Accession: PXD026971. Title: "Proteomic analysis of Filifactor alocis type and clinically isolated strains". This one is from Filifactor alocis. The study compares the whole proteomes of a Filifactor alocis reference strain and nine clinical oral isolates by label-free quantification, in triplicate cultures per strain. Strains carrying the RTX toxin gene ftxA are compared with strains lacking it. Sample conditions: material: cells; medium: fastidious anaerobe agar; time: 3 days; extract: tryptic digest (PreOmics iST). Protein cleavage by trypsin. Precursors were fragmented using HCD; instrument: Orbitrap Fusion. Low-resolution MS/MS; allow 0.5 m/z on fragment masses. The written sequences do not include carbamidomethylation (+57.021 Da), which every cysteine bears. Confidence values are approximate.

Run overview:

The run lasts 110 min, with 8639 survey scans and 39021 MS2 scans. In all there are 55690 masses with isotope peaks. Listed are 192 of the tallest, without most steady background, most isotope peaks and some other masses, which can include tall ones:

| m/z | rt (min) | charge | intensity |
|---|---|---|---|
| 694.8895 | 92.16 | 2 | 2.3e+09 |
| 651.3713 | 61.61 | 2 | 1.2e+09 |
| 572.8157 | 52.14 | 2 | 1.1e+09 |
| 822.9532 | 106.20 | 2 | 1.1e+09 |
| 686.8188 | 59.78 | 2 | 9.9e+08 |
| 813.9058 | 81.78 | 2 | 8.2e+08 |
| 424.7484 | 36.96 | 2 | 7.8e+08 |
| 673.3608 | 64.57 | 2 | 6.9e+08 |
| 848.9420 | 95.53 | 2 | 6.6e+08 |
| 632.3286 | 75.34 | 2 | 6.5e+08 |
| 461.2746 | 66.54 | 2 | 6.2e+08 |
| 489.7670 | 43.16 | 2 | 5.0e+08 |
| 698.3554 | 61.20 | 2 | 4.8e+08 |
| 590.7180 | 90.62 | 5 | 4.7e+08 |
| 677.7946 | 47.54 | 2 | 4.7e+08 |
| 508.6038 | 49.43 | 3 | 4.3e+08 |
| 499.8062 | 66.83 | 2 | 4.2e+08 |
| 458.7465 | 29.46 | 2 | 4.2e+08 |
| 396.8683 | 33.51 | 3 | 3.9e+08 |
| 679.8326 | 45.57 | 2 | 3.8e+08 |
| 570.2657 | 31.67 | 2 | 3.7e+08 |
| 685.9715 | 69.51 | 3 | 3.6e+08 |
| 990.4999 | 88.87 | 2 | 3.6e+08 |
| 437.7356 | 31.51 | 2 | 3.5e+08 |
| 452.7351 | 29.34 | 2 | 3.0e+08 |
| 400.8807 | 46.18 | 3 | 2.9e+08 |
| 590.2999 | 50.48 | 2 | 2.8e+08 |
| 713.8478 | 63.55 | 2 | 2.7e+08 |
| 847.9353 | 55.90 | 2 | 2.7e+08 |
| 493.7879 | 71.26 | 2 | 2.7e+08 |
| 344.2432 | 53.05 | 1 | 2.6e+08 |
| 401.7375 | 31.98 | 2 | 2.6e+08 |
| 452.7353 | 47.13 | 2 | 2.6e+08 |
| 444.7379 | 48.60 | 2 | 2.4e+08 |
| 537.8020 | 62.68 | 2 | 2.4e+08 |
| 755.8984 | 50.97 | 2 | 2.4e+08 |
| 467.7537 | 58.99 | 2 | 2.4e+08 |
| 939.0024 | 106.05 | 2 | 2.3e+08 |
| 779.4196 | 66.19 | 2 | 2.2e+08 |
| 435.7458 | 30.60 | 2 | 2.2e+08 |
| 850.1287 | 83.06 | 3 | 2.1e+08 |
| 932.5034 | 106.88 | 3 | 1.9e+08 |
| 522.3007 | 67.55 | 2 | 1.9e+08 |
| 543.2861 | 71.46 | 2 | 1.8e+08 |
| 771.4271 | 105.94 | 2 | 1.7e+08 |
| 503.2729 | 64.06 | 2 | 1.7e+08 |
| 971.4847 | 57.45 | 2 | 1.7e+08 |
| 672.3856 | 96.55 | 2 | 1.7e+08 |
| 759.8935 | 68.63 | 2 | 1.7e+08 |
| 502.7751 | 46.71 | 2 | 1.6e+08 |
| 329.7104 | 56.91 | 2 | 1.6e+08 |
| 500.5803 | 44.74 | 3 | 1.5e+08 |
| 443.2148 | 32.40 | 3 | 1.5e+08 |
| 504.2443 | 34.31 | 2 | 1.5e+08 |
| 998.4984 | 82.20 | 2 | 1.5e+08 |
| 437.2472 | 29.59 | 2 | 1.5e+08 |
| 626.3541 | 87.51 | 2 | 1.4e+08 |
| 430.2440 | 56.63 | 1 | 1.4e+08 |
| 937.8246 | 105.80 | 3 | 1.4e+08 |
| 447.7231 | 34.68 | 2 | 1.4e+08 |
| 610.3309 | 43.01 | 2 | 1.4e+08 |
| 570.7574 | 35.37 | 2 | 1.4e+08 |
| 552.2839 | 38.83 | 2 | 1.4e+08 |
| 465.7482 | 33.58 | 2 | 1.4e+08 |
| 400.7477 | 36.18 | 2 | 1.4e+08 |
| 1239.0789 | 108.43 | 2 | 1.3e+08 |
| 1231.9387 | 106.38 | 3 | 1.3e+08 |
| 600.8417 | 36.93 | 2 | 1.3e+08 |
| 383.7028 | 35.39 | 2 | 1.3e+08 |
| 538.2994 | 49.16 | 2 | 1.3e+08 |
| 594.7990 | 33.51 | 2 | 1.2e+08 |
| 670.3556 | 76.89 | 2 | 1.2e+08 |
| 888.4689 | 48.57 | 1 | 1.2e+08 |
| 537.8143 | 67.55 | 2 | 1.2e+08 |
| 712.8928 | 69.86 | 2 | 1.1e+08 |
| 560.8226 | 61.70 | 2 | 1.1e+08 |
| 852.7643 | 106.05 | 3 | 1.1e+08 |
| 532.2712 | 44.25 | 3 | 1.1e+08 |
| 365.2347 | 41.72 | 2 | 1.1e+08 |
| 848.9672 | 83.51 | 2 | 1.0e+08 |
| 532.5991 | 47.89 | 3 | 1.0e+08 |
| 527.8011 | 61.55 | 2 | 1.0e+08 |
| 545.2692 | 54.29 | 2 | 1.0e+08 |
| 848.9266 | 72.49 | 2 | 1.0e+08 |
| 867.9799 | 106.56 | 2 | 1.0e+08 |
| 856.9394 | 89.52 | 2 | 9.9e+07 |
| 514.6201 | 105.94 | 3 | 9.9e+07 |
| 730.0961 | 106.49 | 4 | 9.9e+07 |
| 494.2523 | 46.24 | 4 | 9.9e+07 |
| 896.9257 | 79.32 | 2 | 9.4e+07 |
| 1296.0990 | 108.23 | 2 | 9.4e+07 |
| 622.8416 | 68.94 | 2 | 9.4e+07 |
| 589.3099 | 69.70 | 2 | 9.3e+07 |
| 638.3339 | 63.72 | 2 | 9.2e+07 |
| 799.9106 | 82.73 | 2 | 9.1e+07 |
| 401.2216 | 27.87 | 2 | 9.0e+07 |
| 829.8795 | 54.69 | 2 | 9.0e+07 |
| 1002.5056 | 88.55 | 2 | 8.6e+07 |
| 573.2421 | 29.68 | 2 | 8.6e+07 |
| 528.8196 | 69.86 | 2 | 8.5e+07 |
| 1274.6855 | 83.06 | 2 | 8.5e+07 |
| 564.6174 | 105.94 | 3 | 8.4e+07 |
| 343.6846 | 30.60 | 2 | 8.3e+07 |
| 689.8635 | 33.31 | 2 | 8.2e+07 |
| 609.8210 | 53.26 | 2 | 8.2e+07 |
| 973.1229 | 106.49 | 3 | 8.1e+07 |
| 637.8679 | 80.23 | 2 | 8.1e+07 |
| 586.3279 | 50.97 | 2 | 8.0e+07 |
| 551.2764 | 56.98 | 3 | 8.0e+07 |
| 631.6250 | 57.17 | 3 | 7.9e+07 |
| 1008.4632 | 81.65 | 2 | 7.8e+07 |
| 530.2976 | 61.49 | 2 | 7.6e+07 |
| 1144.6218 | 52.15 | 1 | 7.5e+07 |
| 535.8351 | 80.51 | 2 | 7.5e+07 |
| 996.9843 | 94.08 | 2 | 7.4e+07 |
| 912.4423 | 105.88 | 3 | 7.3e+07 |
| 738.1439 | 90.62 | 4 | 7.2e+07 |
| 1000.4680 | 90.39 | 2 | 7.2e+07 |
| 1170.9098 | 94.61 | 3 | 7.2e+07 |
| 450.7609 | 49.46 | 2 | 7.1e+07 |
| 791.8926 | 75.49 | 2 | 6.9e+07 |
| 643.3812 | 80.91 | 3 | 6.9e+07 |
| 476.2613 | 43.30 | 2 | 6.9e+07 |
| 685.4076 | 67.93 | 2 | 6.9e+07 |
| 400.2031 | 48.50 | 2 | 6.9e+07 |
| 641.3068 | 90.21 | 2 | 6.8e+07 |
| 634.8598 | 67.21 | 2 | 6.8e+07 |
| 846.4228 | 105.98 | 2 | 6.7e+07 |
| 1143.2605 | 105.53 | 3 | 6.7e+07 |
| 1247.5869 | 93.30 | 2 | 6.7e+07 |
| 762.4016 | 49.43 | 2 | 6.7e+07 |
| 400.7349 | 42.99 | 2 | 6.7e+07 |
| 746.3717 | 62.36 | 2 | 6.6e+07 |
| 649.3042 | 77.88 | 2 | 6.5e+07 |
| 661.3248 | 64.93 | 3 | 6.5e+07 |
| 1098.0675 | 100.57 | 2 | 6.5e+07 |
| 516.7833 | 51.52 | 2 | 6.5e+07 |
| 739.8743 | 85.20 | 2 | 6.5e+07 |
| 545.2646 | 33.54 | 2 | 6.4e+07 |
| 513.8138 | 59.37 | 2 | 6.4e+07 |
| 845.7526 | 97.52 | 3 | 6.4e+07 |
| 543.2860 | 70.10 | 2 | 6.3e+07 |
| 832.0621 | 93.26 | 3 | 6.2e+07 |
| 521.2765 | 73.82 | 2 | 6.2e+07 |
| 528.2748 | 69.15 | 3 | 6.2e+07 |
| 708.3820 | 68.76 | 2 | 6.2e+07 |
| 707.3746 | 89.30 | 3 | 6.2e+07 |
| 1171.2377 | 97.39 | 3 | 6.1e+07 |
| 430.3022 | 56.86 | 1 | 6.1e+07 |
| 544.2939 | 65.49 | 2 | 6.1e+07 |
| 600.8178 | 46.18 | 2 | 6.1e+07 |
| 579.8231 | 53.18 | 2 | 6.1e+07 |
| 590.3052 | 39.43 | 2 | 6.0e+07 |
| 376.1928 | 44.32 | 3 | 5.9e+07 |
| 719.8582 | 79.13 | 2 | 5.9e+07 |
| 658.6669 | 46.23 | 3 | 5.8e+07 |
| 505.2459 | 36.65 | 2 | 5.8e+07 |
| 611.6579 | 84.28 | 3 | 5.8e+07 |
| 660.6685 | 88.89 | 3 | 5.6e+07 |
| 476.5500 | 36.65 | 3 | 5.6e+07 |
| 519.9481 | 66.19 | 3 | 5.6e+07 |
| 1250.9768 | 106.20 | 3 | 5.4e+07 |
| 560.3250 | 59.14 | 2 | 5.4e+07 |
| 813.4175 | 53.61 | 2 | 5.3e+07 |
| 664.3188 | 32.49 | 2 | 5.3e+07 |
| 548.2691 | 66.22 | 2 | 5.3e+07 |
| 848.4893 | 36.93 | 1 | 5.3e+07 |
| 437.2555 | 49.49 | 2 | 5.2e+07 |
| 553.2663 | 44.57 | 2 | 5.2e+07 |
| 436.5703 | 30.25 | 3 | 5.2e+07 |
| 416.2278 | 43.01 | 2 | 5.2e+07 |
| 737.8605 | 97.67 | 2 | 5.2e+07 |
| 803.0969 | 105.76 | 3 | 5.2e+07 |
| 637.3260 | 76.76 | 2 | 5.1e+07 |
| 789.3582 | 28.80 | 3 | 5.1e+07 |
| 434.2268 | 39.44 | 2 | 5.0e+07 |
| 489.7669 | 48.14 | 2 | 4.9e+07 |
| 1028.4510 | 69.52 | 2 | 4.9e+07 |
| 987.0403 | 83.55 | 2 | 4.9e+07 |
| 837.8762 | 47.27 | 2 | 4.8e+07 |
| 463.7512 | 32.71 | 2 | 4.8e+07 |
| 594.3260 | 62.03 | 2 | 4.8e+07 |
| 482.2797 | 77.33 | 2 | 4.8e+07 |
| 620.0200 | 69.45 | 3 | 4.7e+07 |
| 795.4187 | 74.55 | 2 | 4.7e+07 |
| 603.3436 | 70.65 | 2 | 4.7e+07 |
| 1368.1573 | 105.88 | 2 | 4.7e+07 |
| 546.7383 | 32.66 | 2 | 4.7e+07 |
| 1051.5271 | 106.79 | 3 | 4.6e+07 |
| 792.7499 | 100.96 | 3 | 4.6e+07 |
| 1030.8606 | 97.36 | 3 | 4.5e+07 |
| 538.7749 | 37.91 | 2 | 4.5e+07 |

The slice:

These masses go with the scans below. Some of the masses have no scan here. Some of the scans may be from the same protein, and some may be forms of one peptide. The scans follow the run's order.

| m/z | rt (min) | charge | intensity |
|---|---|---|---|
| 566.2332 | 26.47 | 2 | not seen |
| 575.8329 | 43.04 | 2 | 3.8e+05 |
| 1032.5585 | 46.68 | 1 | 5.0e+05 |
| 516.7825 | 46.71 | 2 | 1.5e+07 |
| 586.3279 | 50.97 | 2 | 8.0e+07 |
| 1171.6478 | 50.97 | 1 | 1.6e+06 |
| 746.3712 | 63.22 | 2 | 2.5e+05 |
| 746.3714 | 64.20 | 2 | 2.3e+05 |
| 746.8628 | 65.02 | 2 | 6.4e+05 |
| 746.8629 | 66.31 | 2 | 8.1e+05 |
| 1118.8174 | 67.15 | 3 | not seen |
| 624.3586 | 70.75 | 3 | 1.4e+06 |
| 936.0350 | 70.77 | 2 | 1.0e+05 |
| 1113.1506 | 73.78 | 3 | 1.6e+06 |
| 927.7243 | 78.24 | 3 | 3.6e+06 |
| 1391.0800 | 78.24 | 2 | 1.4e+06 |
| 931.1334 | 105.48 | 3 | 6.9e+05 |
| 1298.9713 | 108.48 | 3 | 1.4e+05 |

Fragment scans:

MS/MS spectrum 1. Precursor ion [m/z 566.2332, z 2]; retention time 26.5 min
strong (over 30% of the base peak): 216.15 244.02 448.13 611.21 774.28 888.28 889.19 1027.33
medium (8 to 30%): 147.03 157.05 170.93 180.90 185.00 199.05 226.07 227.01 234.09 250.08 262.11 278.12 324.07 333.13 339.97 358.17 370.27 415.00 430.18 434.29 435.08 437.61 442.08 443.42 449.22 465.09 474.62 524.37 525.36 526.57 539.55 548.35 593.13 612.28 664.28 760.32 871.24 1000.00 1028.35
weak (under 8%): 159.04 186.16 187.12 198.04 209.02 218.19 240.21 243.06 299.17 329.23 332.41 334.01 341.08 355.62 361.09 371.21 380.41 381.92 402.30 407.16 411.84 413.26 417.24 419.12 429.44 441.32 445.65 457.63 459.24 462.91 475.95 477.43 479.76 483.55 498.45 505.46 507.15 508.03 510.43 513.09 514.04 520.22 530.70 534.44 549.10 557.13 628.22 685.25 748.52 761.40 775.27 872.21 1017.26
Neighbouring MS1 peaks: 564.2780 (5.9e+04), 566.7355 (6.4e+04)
Peak annotations: y1 = 147.03; a2 = 216.15; b2-H2O = 226.07; b2 = 244.02; y2 = 262.11; y3 = 333.13; b3-H2O = 339.97; b3 = 358.17; y4-H2O = 430.18; y4 = 448.13; y4 13C = 449.22; y5 = 611.21; y5 13C = 612.28; y6 = 774.28; y6 13C = 775.27; y7 = 888.28; y7 13C = 889.19; y8 = 1017.26
Proposed sequence: NENYYDADK (confident)
Source protein: ABC transporter, substrate-binding protein, family 5 (HMPREF0389_00804, D6GQ29)

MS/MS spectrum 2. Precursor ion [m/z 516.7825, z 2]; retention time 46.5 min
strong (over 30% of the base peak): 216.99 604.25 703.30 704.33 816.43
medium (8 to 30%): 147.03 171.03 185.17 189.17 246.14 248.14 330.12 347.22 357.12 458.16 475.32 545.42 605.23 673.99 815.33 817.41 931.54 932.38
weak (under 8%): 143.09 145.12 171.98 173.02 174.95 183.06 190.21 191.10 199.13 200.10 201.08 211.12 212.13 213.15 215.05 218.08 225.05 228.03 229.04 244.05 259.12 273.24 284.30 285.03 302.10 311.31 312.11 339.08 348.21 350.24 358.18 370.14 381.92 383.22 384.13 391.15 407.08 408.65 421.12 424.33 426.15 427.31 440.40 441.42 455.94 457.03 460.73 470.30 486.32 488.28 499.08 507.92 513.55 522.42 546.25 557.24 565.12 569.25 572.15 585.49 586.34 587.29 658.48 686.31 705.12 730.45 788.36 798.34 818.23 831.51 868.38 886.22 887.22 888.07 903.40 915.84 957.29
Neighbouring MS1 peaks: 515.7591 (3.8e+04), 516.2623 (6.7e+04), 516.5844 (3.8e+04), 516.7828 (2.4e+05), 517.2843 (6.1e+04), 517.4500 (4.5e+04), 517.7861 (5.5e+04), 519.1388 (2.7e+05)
Peak annotations: y1 = 147.03; a2 = 189.17; b2 = 216.99; y2 = 248.14; a3 = 302.10; b3 = 330.12; y3 = 347.22; y4 = 475.32; y5 = 604.25; y5 13C = 605.23; y6 = 703.30; y6 13C = 704.33; y7 = 816.43; y7 13C = 817.41; b8-H2O = 868.38; y8 = 931.54
Proposed sequence: TDIVEQVTK (confident)
Source protein: ABC transporter, substrate-binding protein, family 5 (HMPREF0389_00804, D6GQ29)

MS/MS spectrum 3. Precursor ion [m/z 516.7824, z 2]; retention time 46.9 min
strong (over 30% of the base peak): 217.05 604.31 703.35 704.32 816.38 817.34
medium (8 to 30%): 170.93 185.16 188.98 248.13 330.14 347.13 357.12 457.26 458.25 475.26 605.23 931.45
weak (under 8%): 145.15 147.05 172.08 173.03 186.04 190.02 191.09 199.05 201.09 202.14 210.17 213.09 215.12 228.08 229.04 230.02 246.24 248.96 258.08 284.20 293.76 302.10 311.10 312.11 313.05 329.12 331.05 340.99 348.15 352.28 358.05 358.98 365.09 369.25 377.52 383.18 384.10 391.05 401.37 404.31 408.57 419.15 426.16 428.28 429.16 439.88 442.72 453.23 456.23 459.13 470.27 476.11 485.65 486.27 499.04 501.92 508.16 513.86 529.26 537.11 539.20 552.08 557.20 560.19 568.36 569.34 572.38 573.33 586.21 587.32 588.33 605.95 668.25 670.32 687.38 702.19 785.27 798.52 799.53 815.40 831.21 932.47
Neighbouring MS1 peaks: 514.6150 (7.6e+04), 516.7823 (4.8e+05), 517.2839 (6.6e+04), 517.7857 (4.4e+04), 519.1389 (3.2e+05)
Same precursor as scan 2 and at about the same time. Shared peaks include that scan's y1, y2, y3, y4, y5, y6, y7 and y8.
Peak annotations: y1 = 147.05; a2 = 188.98; b2-H2O = 199.05; b2 = 217.05; y2 = 248.13; a3 = 302.10; b3-H2O = 312.11; b3 = 330.14; y3 = 347.13; b4 = 429.16; y4-H2O or y8-H2O(2+) = 457.26; y4-NH3 = 458.25; y4-NH3 13C = 459.13; y4 = 475.26; y4 13C = 476.11; y5 = 604.31; y5 13C = 605.23; y6 = 703.35; y6 13C = 704.32; b7 = 785.27; y7 = 816.38; y7 13C = 817.34; y8 = 931.45; y8 13C = 932.47
Proposed sequence: TDIVEQVTK (confident)
Source protein: ABC transporter, substrate-binding protein, family 5 (HMPREF0389_00804, D6GQ29)

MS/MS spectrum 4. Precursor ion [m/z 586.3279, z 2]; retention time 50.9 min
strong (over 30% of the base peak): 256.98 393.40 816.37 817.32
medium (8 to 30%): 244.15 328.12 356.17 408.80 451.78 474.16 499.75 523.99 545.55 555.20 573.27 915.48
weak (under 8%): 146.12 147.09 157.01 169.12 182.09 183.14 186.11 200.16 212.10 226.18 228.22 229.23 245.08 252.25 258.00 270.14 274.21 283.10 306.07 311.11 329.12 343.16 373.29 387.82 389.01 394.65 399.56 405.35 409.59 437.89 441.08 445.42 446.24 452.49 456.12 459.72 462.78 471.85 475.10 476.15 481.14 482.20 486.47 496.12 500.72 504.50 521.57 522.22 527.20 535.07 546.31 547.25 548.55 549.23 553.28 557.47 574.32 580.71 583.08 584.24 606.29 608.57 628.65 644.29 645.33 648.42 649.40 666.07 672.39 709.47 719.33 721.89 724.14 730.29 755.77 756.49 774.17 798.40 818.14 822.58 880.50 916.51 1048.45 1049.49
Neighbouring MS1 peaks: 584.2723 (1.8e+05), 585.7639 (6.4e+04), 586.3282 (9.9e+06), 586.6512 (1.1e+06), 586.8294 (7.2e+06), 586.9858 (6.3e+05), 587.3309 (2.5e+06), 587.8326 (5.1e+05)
Peak annotations: y2-H2O = 226.18; y2 = 244.15; b3 = 256.98; a4 = 328.12; y3 = 343.16; b4 = 356.17; y8(2+) = 408.80; y7 = 719.33; y8 = 816.37; y8 13C = 817.32; y9 = 915.48; y9 13C = 916.51
Proposed sequence: AGQVPATGFVPK (confident)
Source protein: ABC transporter, substrate-binding protein, family 5 (HMPREF0389_00804, D6GQ29)

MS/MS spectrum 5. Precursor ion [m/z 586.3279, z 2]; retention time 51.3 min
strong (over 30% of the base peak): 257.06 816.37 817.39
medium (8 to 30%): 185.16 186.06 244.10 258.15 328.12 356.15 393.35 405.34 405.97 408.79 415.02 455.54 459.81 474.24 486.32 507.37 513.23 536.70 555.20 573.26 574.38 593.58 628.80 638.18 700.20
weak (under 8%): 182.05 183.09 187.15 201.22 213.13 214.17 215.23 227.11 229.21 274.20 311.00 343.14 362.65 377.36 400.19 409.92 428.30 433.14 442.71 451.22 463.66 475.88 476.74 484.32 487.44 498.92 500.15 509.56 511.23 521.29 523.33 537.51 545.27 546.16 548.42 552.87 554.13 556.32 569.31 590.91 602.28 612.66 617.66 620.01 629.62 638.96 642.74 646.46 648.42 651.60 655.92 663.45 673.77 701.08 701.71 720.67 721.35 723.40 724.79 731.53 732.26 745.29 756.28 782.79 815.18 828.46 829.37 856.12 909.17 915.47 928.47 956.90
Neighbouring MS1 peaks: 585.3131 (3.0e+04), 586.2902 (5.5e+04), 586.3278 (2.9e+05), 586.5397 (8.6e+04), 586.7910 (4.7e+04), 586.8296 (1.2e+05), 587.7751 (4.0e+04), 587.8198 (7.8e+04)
The same precursor as scan 4 and at about the same time. Recurring here: scan 4's b3, b4, y2, y3, y8, y8(2+) and y9.
Peak annotations: y2 = 244.10; b3 = 257.06; a4 = 328.12; y3 = 343.14; b4 = 356.15; y8(2+) = 408.79; y6 = 648.42; y8 = 816.37; y8 13C = 817.39; y9 = 915.47; b10 = 928.47
Proposed sequence: AGQVPATGFVPK (fairly confident)
Source protein: ABC transporter, substrate-binding protein, family 5 (HMPREF0389_00804, D6GQ29)

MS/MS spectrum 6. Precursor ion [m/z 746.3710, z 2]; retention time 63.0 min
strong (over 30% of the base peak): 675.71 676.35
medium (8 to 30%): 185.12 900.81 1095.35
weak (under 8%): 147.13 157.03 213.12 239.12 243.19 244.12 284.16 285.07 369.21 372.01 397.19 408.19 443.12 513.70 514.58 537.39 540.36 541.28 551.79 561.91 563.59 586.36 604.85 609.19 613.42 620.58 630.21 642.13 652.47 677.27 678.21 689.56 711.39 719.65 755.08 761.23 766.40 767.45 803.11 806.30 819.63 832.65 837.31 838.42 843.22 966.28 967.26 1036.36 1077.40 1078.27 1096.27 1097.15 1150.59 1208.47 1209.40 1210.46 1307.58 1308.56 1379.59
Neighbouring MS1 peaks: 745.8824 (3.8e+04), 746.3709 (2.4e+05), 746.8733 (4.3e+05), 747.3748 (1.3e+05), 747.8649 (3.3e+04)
Peak annotations: b2 = 185.12; b3 = 284.16; y4 = 537.39; y7 = 837.31; y8 = 966.28; y8 13C = 967.26; y9 = 1095.35; y9 13C = 1096.27; y10 = 1208.47; y10 13C = 1209.40
Proposed sequence: IAVLEEANDENFK (confident)
Source protein: ABC transporter, substrate-binding protein, family 5 (HMPREF0389_00804, D6GQ29)

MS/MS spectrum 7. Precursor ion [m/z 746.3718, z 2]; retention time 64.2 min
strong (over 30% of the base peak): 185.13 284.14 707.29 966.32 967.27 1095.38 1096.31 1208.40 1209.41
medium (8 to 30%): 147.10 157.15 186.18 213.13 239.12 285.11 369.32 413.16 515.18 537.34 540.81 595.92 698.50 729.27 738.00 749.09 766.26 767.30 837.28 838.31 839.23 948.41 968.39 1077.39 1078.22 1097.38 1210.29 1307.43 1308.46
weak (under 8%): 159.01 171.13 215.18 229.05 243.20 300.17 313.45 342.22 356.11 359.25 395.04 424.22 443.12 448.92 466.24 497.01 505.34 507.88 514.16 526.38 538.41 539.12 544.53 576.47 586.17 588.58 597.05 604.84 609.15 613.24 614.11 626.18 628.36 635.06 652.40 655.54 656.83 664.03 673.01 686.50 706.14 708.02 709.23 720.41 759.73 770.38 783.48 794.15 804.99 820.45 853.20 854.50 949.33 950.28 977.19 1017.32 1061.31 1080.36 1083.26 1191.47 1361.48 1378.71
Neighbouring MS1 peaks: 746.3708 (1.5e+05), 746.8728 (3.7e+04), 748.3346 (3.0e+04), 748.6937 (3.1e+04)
Same precursor as scan 6. The peaks in common include scan 6's b2, b3, y4, y7, y8, y9 and y10.
Peak annotations: y1 = 147.10; a2 = 157.15; b2 = 185.13; b3 = 284.14; a4 = 369.32; b5 = 526.38; y4 = 537.34; y10-H2O(2+) = 595.92; y10(2+) = 604.84; y6 = 766.26; y6 13C = 767.30; y7 = 837.28; y8-H2O = 948.41; y8 = 966.32; y8 13C = 967.27; y9-H2O = 1077.39; y9 = 1095.38; y9 13C = 1096.31; y10-NH3 = 1191.47; y10 = 1208.40; y11 = 1307.43; y11 13C = 1308.46; y12-NH3 = 1361.48; y12 = 1378.71
Proposed sequence: IAVLEEANDENFK (confident)
Source protein: ABC transporter, substrate-binding protein, family 5 (HMPREF0389_00804, D6GQ29)

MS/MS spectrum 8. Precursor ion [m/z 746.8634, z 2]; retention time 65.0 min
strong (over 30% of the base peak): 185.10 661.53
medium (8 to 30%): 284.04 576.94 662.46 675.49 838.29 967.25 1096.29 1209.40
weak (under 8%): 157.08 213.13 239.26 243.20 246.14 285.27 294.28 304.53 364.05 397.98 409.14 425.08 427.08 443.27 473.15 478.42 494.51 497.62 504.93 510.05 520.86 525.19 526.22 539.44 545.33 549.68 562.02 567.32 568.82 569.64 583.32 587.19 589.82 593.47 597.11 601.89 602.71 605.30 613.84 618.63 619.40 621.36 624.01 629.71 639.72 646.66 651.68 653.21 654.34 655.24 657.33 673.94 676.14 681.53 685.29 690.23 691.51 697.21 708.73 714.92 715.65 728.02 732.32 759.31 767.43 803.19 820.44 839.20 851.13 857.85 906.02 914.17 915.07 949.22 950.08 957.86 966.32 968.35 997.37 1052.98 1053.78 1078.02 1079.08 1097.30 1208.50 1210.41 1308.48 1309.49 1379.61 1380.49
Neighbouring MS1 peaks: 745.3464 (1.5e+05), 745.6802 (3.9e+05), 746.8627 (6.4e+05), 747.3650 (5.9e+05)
Against scan 7, this peptide measures about 0.98 Da heavier. Shared peaks include that scan's b2, b3 and b5.
Peak annotations: a2 = 157.08; b2 = 185.10; b3 = 284.04; y3 = 409.14; b5 = 526.22; y5 = 653.21; y7 = 838.29; y7 13C = 839.20; y8-H2O = 949.22; y8 = 967.25; y8 13C = 968.35; y9 = 1096.29; y9 13C = 1097.30; y10 = 1209.40; y10 13C = 1210.41; y11 = 1308.48; y11 13C = 1309.49; y12 = 1379.61; y12 13C = 1380.49
Proposed sequence: IAVLEEANDEN(+0.98)FK (fairly confident)
Source protein: ABC transporter, substrate-binding protein, family 5 (HMPREF0389_00804, D6GQ29)

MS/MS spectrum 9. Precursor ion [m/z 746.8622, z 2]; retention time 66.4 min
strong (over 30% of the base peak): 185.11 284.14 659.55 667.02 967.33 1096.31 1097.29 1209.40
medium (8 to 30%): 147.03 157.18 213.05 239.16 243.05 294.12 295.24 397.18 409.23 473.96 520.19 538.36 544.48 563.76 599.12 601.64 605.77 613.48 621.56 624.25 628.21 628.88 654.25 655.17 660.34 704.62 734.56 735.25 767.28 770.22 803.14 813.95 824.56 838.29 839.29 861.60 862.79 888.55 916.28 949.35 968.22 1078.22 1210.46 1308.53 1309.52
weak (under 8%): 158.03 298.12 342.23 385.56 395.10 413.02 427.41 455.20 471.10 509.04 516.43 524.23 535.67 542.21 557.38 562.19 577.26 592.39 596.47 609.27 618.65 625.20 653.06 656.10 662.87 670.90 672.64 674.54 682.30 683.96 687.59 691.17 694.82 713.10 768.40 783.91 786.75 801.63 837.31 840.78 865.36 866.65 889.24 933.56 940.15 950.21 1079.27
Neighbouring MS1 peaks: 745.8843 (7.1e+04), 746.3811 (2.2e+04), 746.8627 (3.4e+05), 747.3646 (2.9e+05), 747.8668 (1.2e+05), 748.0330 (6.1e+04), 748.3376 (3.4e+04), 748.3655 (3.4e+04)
The same precursor as scan 8. The peaks in common include that scan's b2, b3, y3, y7, y8, y9, y10 and y11.
Peak annotations: y1 = 147.03; a2 = 157.18; b2 = 185.11; b3 = 284.14; y2 = 294.12; b4 = 397.18; y3 = 409.23; y4-H2O = 520.19; b6 or y11(2+) = 655.17; y6 = 767.28; y6 13C = 768.40; y7 = 838.29; y8-H2O = 949.35; y8-H2O 13C = 950.21; y8 = 967.33; y8 13C = 968.22; y9 = 1096.31; y9 13C = 1097.29; y10 = 1209.40; y10 13C = 1210.46; y11 = 1308.53; y11 13C = 1309.52
Proposed sequence: IAVLEEANDEN(+0.98)FK (confident)
Source protein: ABC transporter, substrate-binding protein, family 5 (HMPREF0389_00804, D6GQ29)

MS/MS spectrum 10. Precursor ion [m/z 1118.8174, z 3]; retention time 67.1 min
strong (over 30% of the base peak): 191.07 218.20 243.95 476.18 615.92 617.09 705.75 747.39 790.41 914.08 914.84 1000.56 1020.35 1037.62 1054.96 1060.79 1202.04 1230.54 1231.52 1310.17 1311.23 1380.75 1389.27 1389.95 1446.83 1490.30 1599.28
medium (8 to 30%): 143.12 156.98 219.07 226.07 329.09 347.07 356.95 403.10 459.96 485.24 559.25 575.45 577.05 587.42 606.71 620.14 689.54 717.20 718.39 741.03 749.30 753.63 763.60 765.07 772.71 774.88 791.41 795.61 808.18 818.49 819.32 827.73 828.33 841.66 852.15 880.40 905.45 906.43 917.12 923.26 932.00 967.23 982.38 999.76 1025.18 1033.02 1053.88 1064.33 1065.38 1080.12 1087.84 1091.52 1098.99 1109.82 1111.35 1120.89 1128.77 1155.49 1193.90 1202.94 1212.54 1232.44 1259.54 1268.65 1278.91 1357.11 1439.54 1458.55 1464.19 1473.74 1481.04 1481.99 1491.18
Peak annotations: b2 = 156.98; y2 = 218.20; b3-H2O = 226.07; b3 = 243.95; y3-H2O = 329.09; y3 = 347.07; y4 = 476.18; b6-H2O = 559.25; y5 = 575.45; b6 = 577.05; y11(2+) = 615.92; y12(2+) = 689.54; b8-H2O = 717.20; y7 = 790.41; y7 13C = 791.41; y8 = 905.45; y8 13C = 906.43; y16(2+) = 914.08; b18(2+) = 932.00; y18(2+) = 999.76; y9 = 1020.35; y28(3+) = 1037.62; y19(2+) = 1064.33; b21(2+) = 1111.35; y20(2+) = 1128.77; y21(2+) = 1202.04; y11-H2O = 1212.54; y11 = 1230.54; y11 13C = 1231.52; y22(2+) = 1259.54; y23(2+) = 1310.17; y25(2+) = 1389.27; b26(2+) = 1389.95; b27(2+) or b14-NH3 = 1439.54; y26(2+) = 1446.83; y27(2+) = 1490.30; y29(2+) = 1599.28
Proposed sequence: GVSMSDGTTDFQETAGDYNM(+15.99)PIDDSKVEEAK as its M+1 isotope (confident)
Source protein: ABC transporter, substrate-binding protein, family 5 (HMPREF0389_00804, D6GQ29)

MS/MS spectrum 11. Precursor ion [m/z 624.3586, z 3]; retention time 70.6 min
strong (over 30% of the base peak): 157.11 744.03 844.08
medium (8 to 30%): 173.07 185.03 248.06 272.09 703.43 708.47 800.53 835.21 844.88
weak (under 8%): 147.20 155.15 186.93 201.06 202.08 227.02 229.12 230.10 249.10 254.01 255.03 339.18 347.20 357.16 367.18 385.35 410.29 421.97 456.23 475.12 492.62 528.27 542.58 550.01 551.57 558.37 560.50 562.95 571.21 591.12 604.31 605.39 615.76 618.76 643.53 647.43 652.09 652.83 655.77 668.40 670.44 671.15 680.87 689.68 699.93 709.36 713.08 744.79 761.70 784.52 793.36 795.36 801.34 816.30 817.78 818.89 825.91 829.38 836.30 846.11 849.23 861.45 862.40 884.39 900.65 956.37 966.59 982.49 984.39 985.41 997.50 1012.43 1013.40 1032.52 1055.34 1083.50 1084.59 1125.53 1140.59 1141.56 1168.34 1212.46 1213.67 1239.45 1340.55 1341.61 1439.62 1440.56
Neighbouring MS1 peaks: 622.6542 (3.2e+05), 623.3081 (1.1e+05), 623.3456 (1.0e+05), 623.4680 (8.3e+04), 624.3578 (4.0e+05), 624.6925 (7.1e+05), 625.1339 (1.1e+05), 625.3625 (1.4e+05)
Relative to scan 2, the neutral mass is about 838.50 Da heavier. Recurring here: scan 2's y1, y2, y3, y4, y5, y6 and y7.
Peak annotations: y1 = 147.20; a2 = 157.11; b2 = 185.03; y2 = 248.06; b3 = 272.09; y3 = 347.20; b4 = 385.35; b5 = 456.23; y4 = 475.12; y5 = 604.31; y5 13C = 605.39; y11(2+) = 652.09; y6 = 703.43; y12(2+) = 708.47; y13(2+) = 744.03; y14(2+) = 800.53; y7 = 816.30; y15-H2O(2+) = 835.21; y15(2+) = 844.08; y9 = 1032.52
Proposed sequence: ALSLAINRTDIVEQVTK (confident)
Source protein: ABC transporter, substrate-binding protein, family 5 (HMPREF0389_00804, D6GQ29)

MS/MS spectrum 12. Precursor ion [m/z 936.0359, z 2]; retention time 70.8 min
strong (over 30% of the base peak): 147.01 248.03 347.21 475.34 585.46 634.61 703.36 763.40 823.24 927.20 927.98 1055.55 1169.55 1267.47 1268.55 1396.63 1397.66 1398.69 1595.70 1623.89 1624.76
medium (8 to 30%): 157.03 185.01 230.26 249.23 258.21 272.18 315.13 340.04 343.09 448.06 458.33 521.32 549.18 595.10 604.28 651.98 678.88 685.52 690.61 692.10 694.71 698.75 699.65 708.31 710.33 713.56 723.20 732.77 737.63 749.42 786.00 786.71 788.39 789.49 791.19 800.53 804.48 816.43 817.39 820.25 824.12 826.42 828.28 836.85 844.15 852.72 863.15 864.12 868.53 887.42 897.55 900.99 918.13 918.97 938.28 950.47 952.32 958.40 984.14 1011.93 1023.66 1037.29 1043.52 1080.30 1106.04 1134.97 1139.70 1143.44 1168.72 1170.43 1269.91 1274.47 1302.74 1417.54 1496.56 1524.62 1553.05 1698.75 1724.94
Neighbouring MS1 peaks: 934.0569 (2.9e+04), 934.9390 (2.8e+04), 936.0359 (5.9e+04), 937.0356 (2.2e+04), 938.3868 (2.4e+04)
Same neutral mass as scan 11, in a different charge state and at about the same time. Shared peaks include that scan's y4, y5, y6, y7, y11(2+), y12(2+), y14(2+) and y15(2+).
Peak annotations: y1 = 147.01; a2 = 157.03; b2 = 185.01; y2 = 248.03; b3 = 272.18; y3 = 347.21; y4 = 475.34; y5 = 604.28; b12(2+) = 634.61; y11(2+) = 651.98; y6 = 703.36; y12(2+) = 708.31; y14(2+) = 800.53; y7 = 816.43; y15(2+) = 844.15; precursor-H2O(2+) = 927.20; precursor-NH3(2+) = 927.98; b10 = 1055.55; b11 = 1168.72; b12 = 1267.47; b12 13C = 1268.55; y11 = 1302.74; b13 = 1396.63; b13 13C = 1397.66; b14 = 1524.62; b15 = 1623.89; b16 = 1724.94
Proposed sequence: ALSLAINRTDIVEQVTK (confident)
Source protein: ABC transporter, substrate-binding protein, family 5 (HMPREF0389_00804, D6GQ29)

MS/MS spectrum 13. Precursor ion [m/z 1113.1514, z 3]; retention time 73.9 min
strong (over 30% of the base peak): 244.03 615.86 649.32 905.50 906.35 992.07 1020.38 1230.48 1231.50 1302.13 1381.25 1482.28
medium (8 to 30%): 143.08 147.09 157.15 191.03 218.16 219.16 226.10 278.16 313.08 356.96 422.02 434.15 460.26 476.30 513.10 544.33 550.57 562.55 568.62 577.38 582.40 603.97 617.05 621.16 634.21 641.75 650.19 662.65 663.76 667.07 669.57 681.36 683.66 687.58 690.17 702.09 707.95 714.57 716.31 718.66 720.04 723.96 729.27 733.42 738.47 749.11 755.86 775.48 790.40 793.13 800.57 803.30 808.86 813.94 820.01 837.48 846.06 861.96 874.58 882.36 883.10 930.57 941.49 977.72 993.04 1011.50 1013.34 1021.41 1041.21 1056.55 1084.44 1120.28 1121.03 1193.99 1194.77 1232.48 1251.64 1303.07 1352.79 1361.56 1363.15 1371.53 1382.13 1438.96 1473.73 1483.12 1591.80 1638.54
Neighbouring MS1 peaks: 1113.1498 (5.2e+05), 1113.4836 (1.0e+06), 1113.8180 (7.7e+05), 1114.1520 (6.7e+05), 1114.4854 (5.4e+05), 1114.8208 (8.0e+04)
Peak annotations: y1 = 147.09; b2 = 157.15; y2 = 218.16; b3-H2O = 226.10; b3 = 244.03; y4 = 476.30; y11(2+) = 615.86; b7 = 634.21; y12(2+) = 681.36; y13(2+) = 738.47; y7 = 790.40; b16(2+) = 793.13; y14(2+) = 820.01; y8 = 905.50; y16(2+) = 906.35; y17(2+) = 941.49; y18(2+) = 992.07; y9 = 1020.38; y9 13C = 1021.41; y19(2+) = 1056.55; y20(2+) = 1120.28; y21(2+) = 1193.99; y11 = 1230.48; y11 13C = 1231.50; y22(2+) = 1251.64; y23(2+) = 1302.13; y24(2+) = 1352.79; y12 = 1361.56; y25(2+) = 1381.25; y27(2+) = 1482.28; y14 = 1638.54
Proposed sequence: GVSMSDGTTDFQETAGDYNMPIDDSKVEEAK (confident)
Source protein: ABC transporter, substrate-binding protein, family 5 (HMPREF0389_00804, D6GQ29)

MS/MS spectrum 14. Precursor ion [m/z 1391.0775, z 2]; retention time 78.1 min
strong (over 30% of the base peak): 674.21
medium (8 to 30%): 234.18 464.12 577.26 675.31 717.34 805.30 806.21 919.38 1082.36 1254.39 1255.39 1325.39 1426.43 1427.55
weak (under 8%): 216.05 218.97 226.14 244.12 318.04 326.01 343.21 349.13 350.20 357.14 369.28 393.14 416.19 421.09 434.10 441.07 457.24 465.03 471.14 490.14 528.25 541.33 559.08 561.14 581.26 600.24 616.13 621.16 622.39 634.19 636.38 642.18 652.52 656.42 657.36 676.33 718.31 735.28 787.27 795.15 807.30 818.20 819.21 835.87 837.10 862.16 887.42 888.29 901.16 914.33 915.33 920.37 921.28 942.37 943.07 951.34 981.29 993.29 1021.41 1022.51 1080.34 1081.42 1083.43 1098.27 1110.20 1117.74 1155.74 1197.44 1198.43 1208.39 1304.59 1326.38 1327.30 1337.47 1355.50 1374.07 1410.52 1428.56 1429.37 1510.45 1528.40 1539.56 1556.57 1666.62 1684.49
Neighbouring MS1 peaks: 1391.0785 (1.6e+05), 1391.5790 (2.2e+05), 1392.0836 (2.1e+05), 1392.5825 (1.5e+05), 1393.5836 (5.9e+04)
Relative to scan 13, the neutral mass is about 556.29 Da lighter. Shared peaks include that scan's b3 and b7. Shifted by that mass: that scan's y7 to 234.18 (y2 here), y8 to 349.13 (y3 here), y9 to 464.12 (y4 here), y11 to 674.21 (y6 here), y12 to 805.30 (y7 here).
Peak annotations: b3-H2O = 226.14; y2 = 234.18; b3 = 244.12; y3 = 349.13; y3 13C = 350.20; b4-H2O = 357.14; a5 = 434.10; y4 = 464.12; y4 13C = 465.03; y5 or b6 = 577.26; b7-H2O = 616.13; b7 = 634.19; y6 = 674.21; y6 13C = 675.31; b8-H2O = 717.34; b8-H2O 13C = 718.31; b8 = 735.28; y7-H2O = 787.27; y7 = 805.30; y7 13C = 806.21; b9-H2O = 818.20; y8 = 919.38; y8 13C = 920.37; b10 = 951.34; b11-H2O = 1080.34; y9 = 1082.36; y9 13C = 1083.43; b11 = 1098.27; y10 = 1197.44; a12 = 1198.43; b12-H2O = 1208.39; y11 = 1254.39; y11 13C = 1255.39; y12 = 1325.39; y12 13C = 1326.38; b13-H2O = 1337.47; b13 = 1355.50; y13 = 1426.43; b15-NH3 = 1510.45; y15-NH3 = 1666.62
Proposed sequence: GVSMSDGTTDFQETAGDYNMPIDDSK (confident)
Source protein: ABC transporter, substrate-binding protein, family 5 (HMPREF0389_00804, D6GQ29)

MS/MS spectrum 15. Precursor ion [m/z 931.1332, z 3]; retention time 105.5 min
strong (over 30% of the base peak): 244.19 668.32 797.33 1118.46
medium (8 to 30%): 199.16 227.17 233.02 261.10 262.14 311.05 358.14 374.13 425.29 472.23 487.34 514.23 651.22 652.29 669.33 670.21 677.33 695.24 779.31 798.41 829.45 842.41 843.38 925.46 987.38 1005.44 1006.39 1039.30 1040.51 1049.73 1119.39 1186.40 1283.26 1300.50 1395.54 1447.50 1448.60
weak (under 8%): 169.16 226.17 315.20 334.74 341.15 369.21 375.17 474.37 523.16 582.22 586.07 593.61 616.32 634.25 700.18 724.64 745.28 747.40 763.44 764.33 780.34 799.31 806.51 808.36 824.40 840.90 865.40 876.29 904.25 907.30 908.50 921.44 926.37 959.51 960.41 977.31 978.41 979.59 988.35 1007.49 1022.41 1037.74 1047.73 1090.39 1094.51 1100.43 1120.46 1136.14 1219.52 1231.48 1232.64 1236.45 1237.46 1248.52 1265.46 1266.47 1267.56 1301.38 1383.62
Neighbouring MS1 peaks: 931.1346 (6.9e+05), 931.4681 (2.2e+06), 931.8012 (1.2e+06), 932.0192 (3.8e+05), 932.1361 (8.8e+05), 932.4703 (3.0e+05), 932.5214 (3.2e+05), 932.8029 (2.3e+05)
Peak annotations: a2 = 199.16; y2-H2O = 226.17; b2 = 227.17; y2 = 244.19; y6(2+) = 334.74; y3-NH3 = 341.15; y3 = 358.14; y4 = 472.23; b4 = 487.34; y11(2+) or y6-NH3 = 651.22; y6 = 668.32; y6 13C = 669.33; y7-H2O = 779.31; y7 = 797.33; y7 13C = 798.41; b8 = 921.44; y8 = 925.46; y8 13C = 926.37; y9-NH3 = 1022.41; y10 = 1186.40; y21(2+) = 1283.26; y11 = 1300.50; y11 13C = 1301.38; y12 = 1447.50; y12 13C = 1448.60
Proposed sequence: ILPYLGTYFYIFNM(+15.99)NQEPVNNPK (confident)
Source protein: ABC transporter, substrate-binding protein, family 5 (HMPREF0389_00804, D6GQ29)

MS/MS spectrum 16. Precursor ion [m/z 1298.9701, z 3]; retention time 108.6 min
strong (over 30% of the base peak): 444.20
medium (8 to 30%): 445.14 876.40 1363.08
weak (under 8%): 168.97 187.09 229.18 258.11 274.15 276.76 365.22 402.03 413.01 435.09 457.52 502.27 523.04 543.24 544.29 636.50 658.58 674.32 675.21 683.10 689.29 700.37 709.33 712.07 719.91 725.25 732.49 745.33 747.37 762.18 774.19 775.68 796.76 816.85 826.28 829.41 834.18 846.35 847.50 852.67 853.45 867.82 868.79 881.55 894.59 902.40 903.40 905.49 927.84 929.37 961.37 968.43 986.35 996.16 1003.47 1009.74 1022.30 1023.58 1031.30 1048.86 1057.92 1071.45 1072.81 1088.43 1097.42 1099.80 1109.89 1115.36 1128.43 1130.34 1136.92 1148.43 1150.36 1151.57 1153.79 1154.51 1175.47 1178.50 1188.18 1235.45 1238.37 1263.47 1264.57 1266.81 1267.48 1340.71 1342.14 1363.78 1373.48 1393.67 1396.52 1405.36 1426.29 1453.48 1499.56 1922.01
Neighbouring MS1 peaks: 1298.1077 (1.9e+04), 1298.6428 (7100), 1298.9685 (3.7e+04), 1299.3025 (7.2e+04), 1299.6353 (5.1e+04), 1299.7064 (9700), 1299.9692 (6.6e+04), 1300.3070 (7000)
Peak annotations: y2-H2O = 258.11; y4 = 444.20; y4 13C = 445.14; b9(2+) = 502.27; y5 = 543.24; y7 = 745.33; y8 = 876.40; b9 = 1003.47; y10 = 1154.51; b26-NH3(2+) = 1363.08; y12 = 1396.52
Proposed sequence: VKLDGIDYVFIVEASTAVSAFESGEIDYMDSVPAEK (fairly confident)
Source protein: ABC transporter, substrate-binding protein, family 5 (HMPREF0389_00804, D6GQ29)

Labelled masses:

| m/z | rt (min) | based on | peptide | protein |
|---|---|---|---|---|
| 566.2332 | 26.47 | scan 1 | NENYYDADK | ABC transporter, substrate-binding protein, family 5 (D6GQ29) |
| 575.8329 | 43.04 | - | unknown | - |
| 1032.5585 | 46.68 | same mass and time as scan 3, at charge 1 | TDIVEQVTK | ABC transporter, substrate-binding protein, family 5 (D6GQ29) |
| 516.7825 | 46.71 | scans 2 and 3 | TDIVEQVTK | ABC transporter, substrate-binding protein, family 5 (D6GQ29) |
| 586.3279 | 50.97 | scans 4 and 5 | AGQVPATGFVPK | ABC transporter, substrate-binding protein, family 5 (D6GQ29) |
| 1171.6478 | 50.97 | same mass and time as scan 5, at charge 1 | AGQVPATGFVPK | ABC transporter, substrate-binding protein, family 5 (D6GQ29) |
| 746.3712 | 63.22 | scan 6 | IAVLEEANDENFK | ABC transporter, substrate-binding protein, family 5 (D6GQ29) |
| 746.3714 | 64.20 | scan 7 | IAVLEEANDENFK | ABC transporter, substrate-binding protein, family 5 (D6GQ29) |
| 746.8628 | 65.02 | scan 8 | IAVLEEANDEN(+0.98)FK | ABC transporter, substrate-binding protein, family 5 (D6GQ29) |
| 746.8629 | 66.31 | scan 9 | IAVLEEANDEN(+0.98)FK | ABC transporter, substrate-binding protein, family 5 (D6GQ29) |
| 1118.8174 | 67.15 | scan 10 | GVSMSDGTTDFQETAGDYNM(+15.99)PIDDSKVEEAK as its M+1 isotope | ABC transporter, substrate-binding protein, family 5 (D6GQ29) |
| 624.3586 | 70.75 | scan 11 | ALSLAINRTDIVEQVTK | ABC transporter, substrate-binding protein, family 5 (D6GQ29) |
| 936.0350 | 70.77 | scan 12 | ALSLAINRTDIVEQVTK | ABC transporter, substrate-binding protein, family 5 (D6GQ29) |
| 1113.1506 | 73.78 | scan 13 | GVSMSDGTTDFQETAGDYNMPIDDSKVEEAK | ABC transporter, substrate-binding protein, family 5 (D6GQ29) |
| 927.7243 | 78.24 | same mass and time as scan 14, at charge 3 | GVSMSDGTTDFQETAGDYNMPIDDSK | ABC transporter, substrate-binding protein, family 5 (D6GQ29) |
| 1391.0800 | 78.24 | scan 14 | GVSMSDGTTDFQETAGDYNMPIDDSK | ABC transporter, substrate-binding protein, family 5 (D6GQ29) |
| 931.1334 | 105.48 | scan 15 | ILPYLGTYFYIFNM(+15.99)NQEPVNNPK | ABC transporter, substrate-binding protein, family 5 (D6GQ29) |
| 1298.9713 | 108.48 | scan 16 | VKLDGIDYVFIVEASTAVSAFESGEIDYMDSVPAEK | ABC transporter, substrate-binding protein, family 5 (D6GQ29) |

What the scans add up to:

- Scans 1, 2, 3, 4, 5, 6, 7, 8, 9, 10, 11, 12, 13, 14, 15 and 16: 9 peptides of ABC transporter, substrate-binding protein, family 5 (HMPREF0389_00804, D6GQ29). These scans cover residues 230-310 and 314-373 of its 543 residues.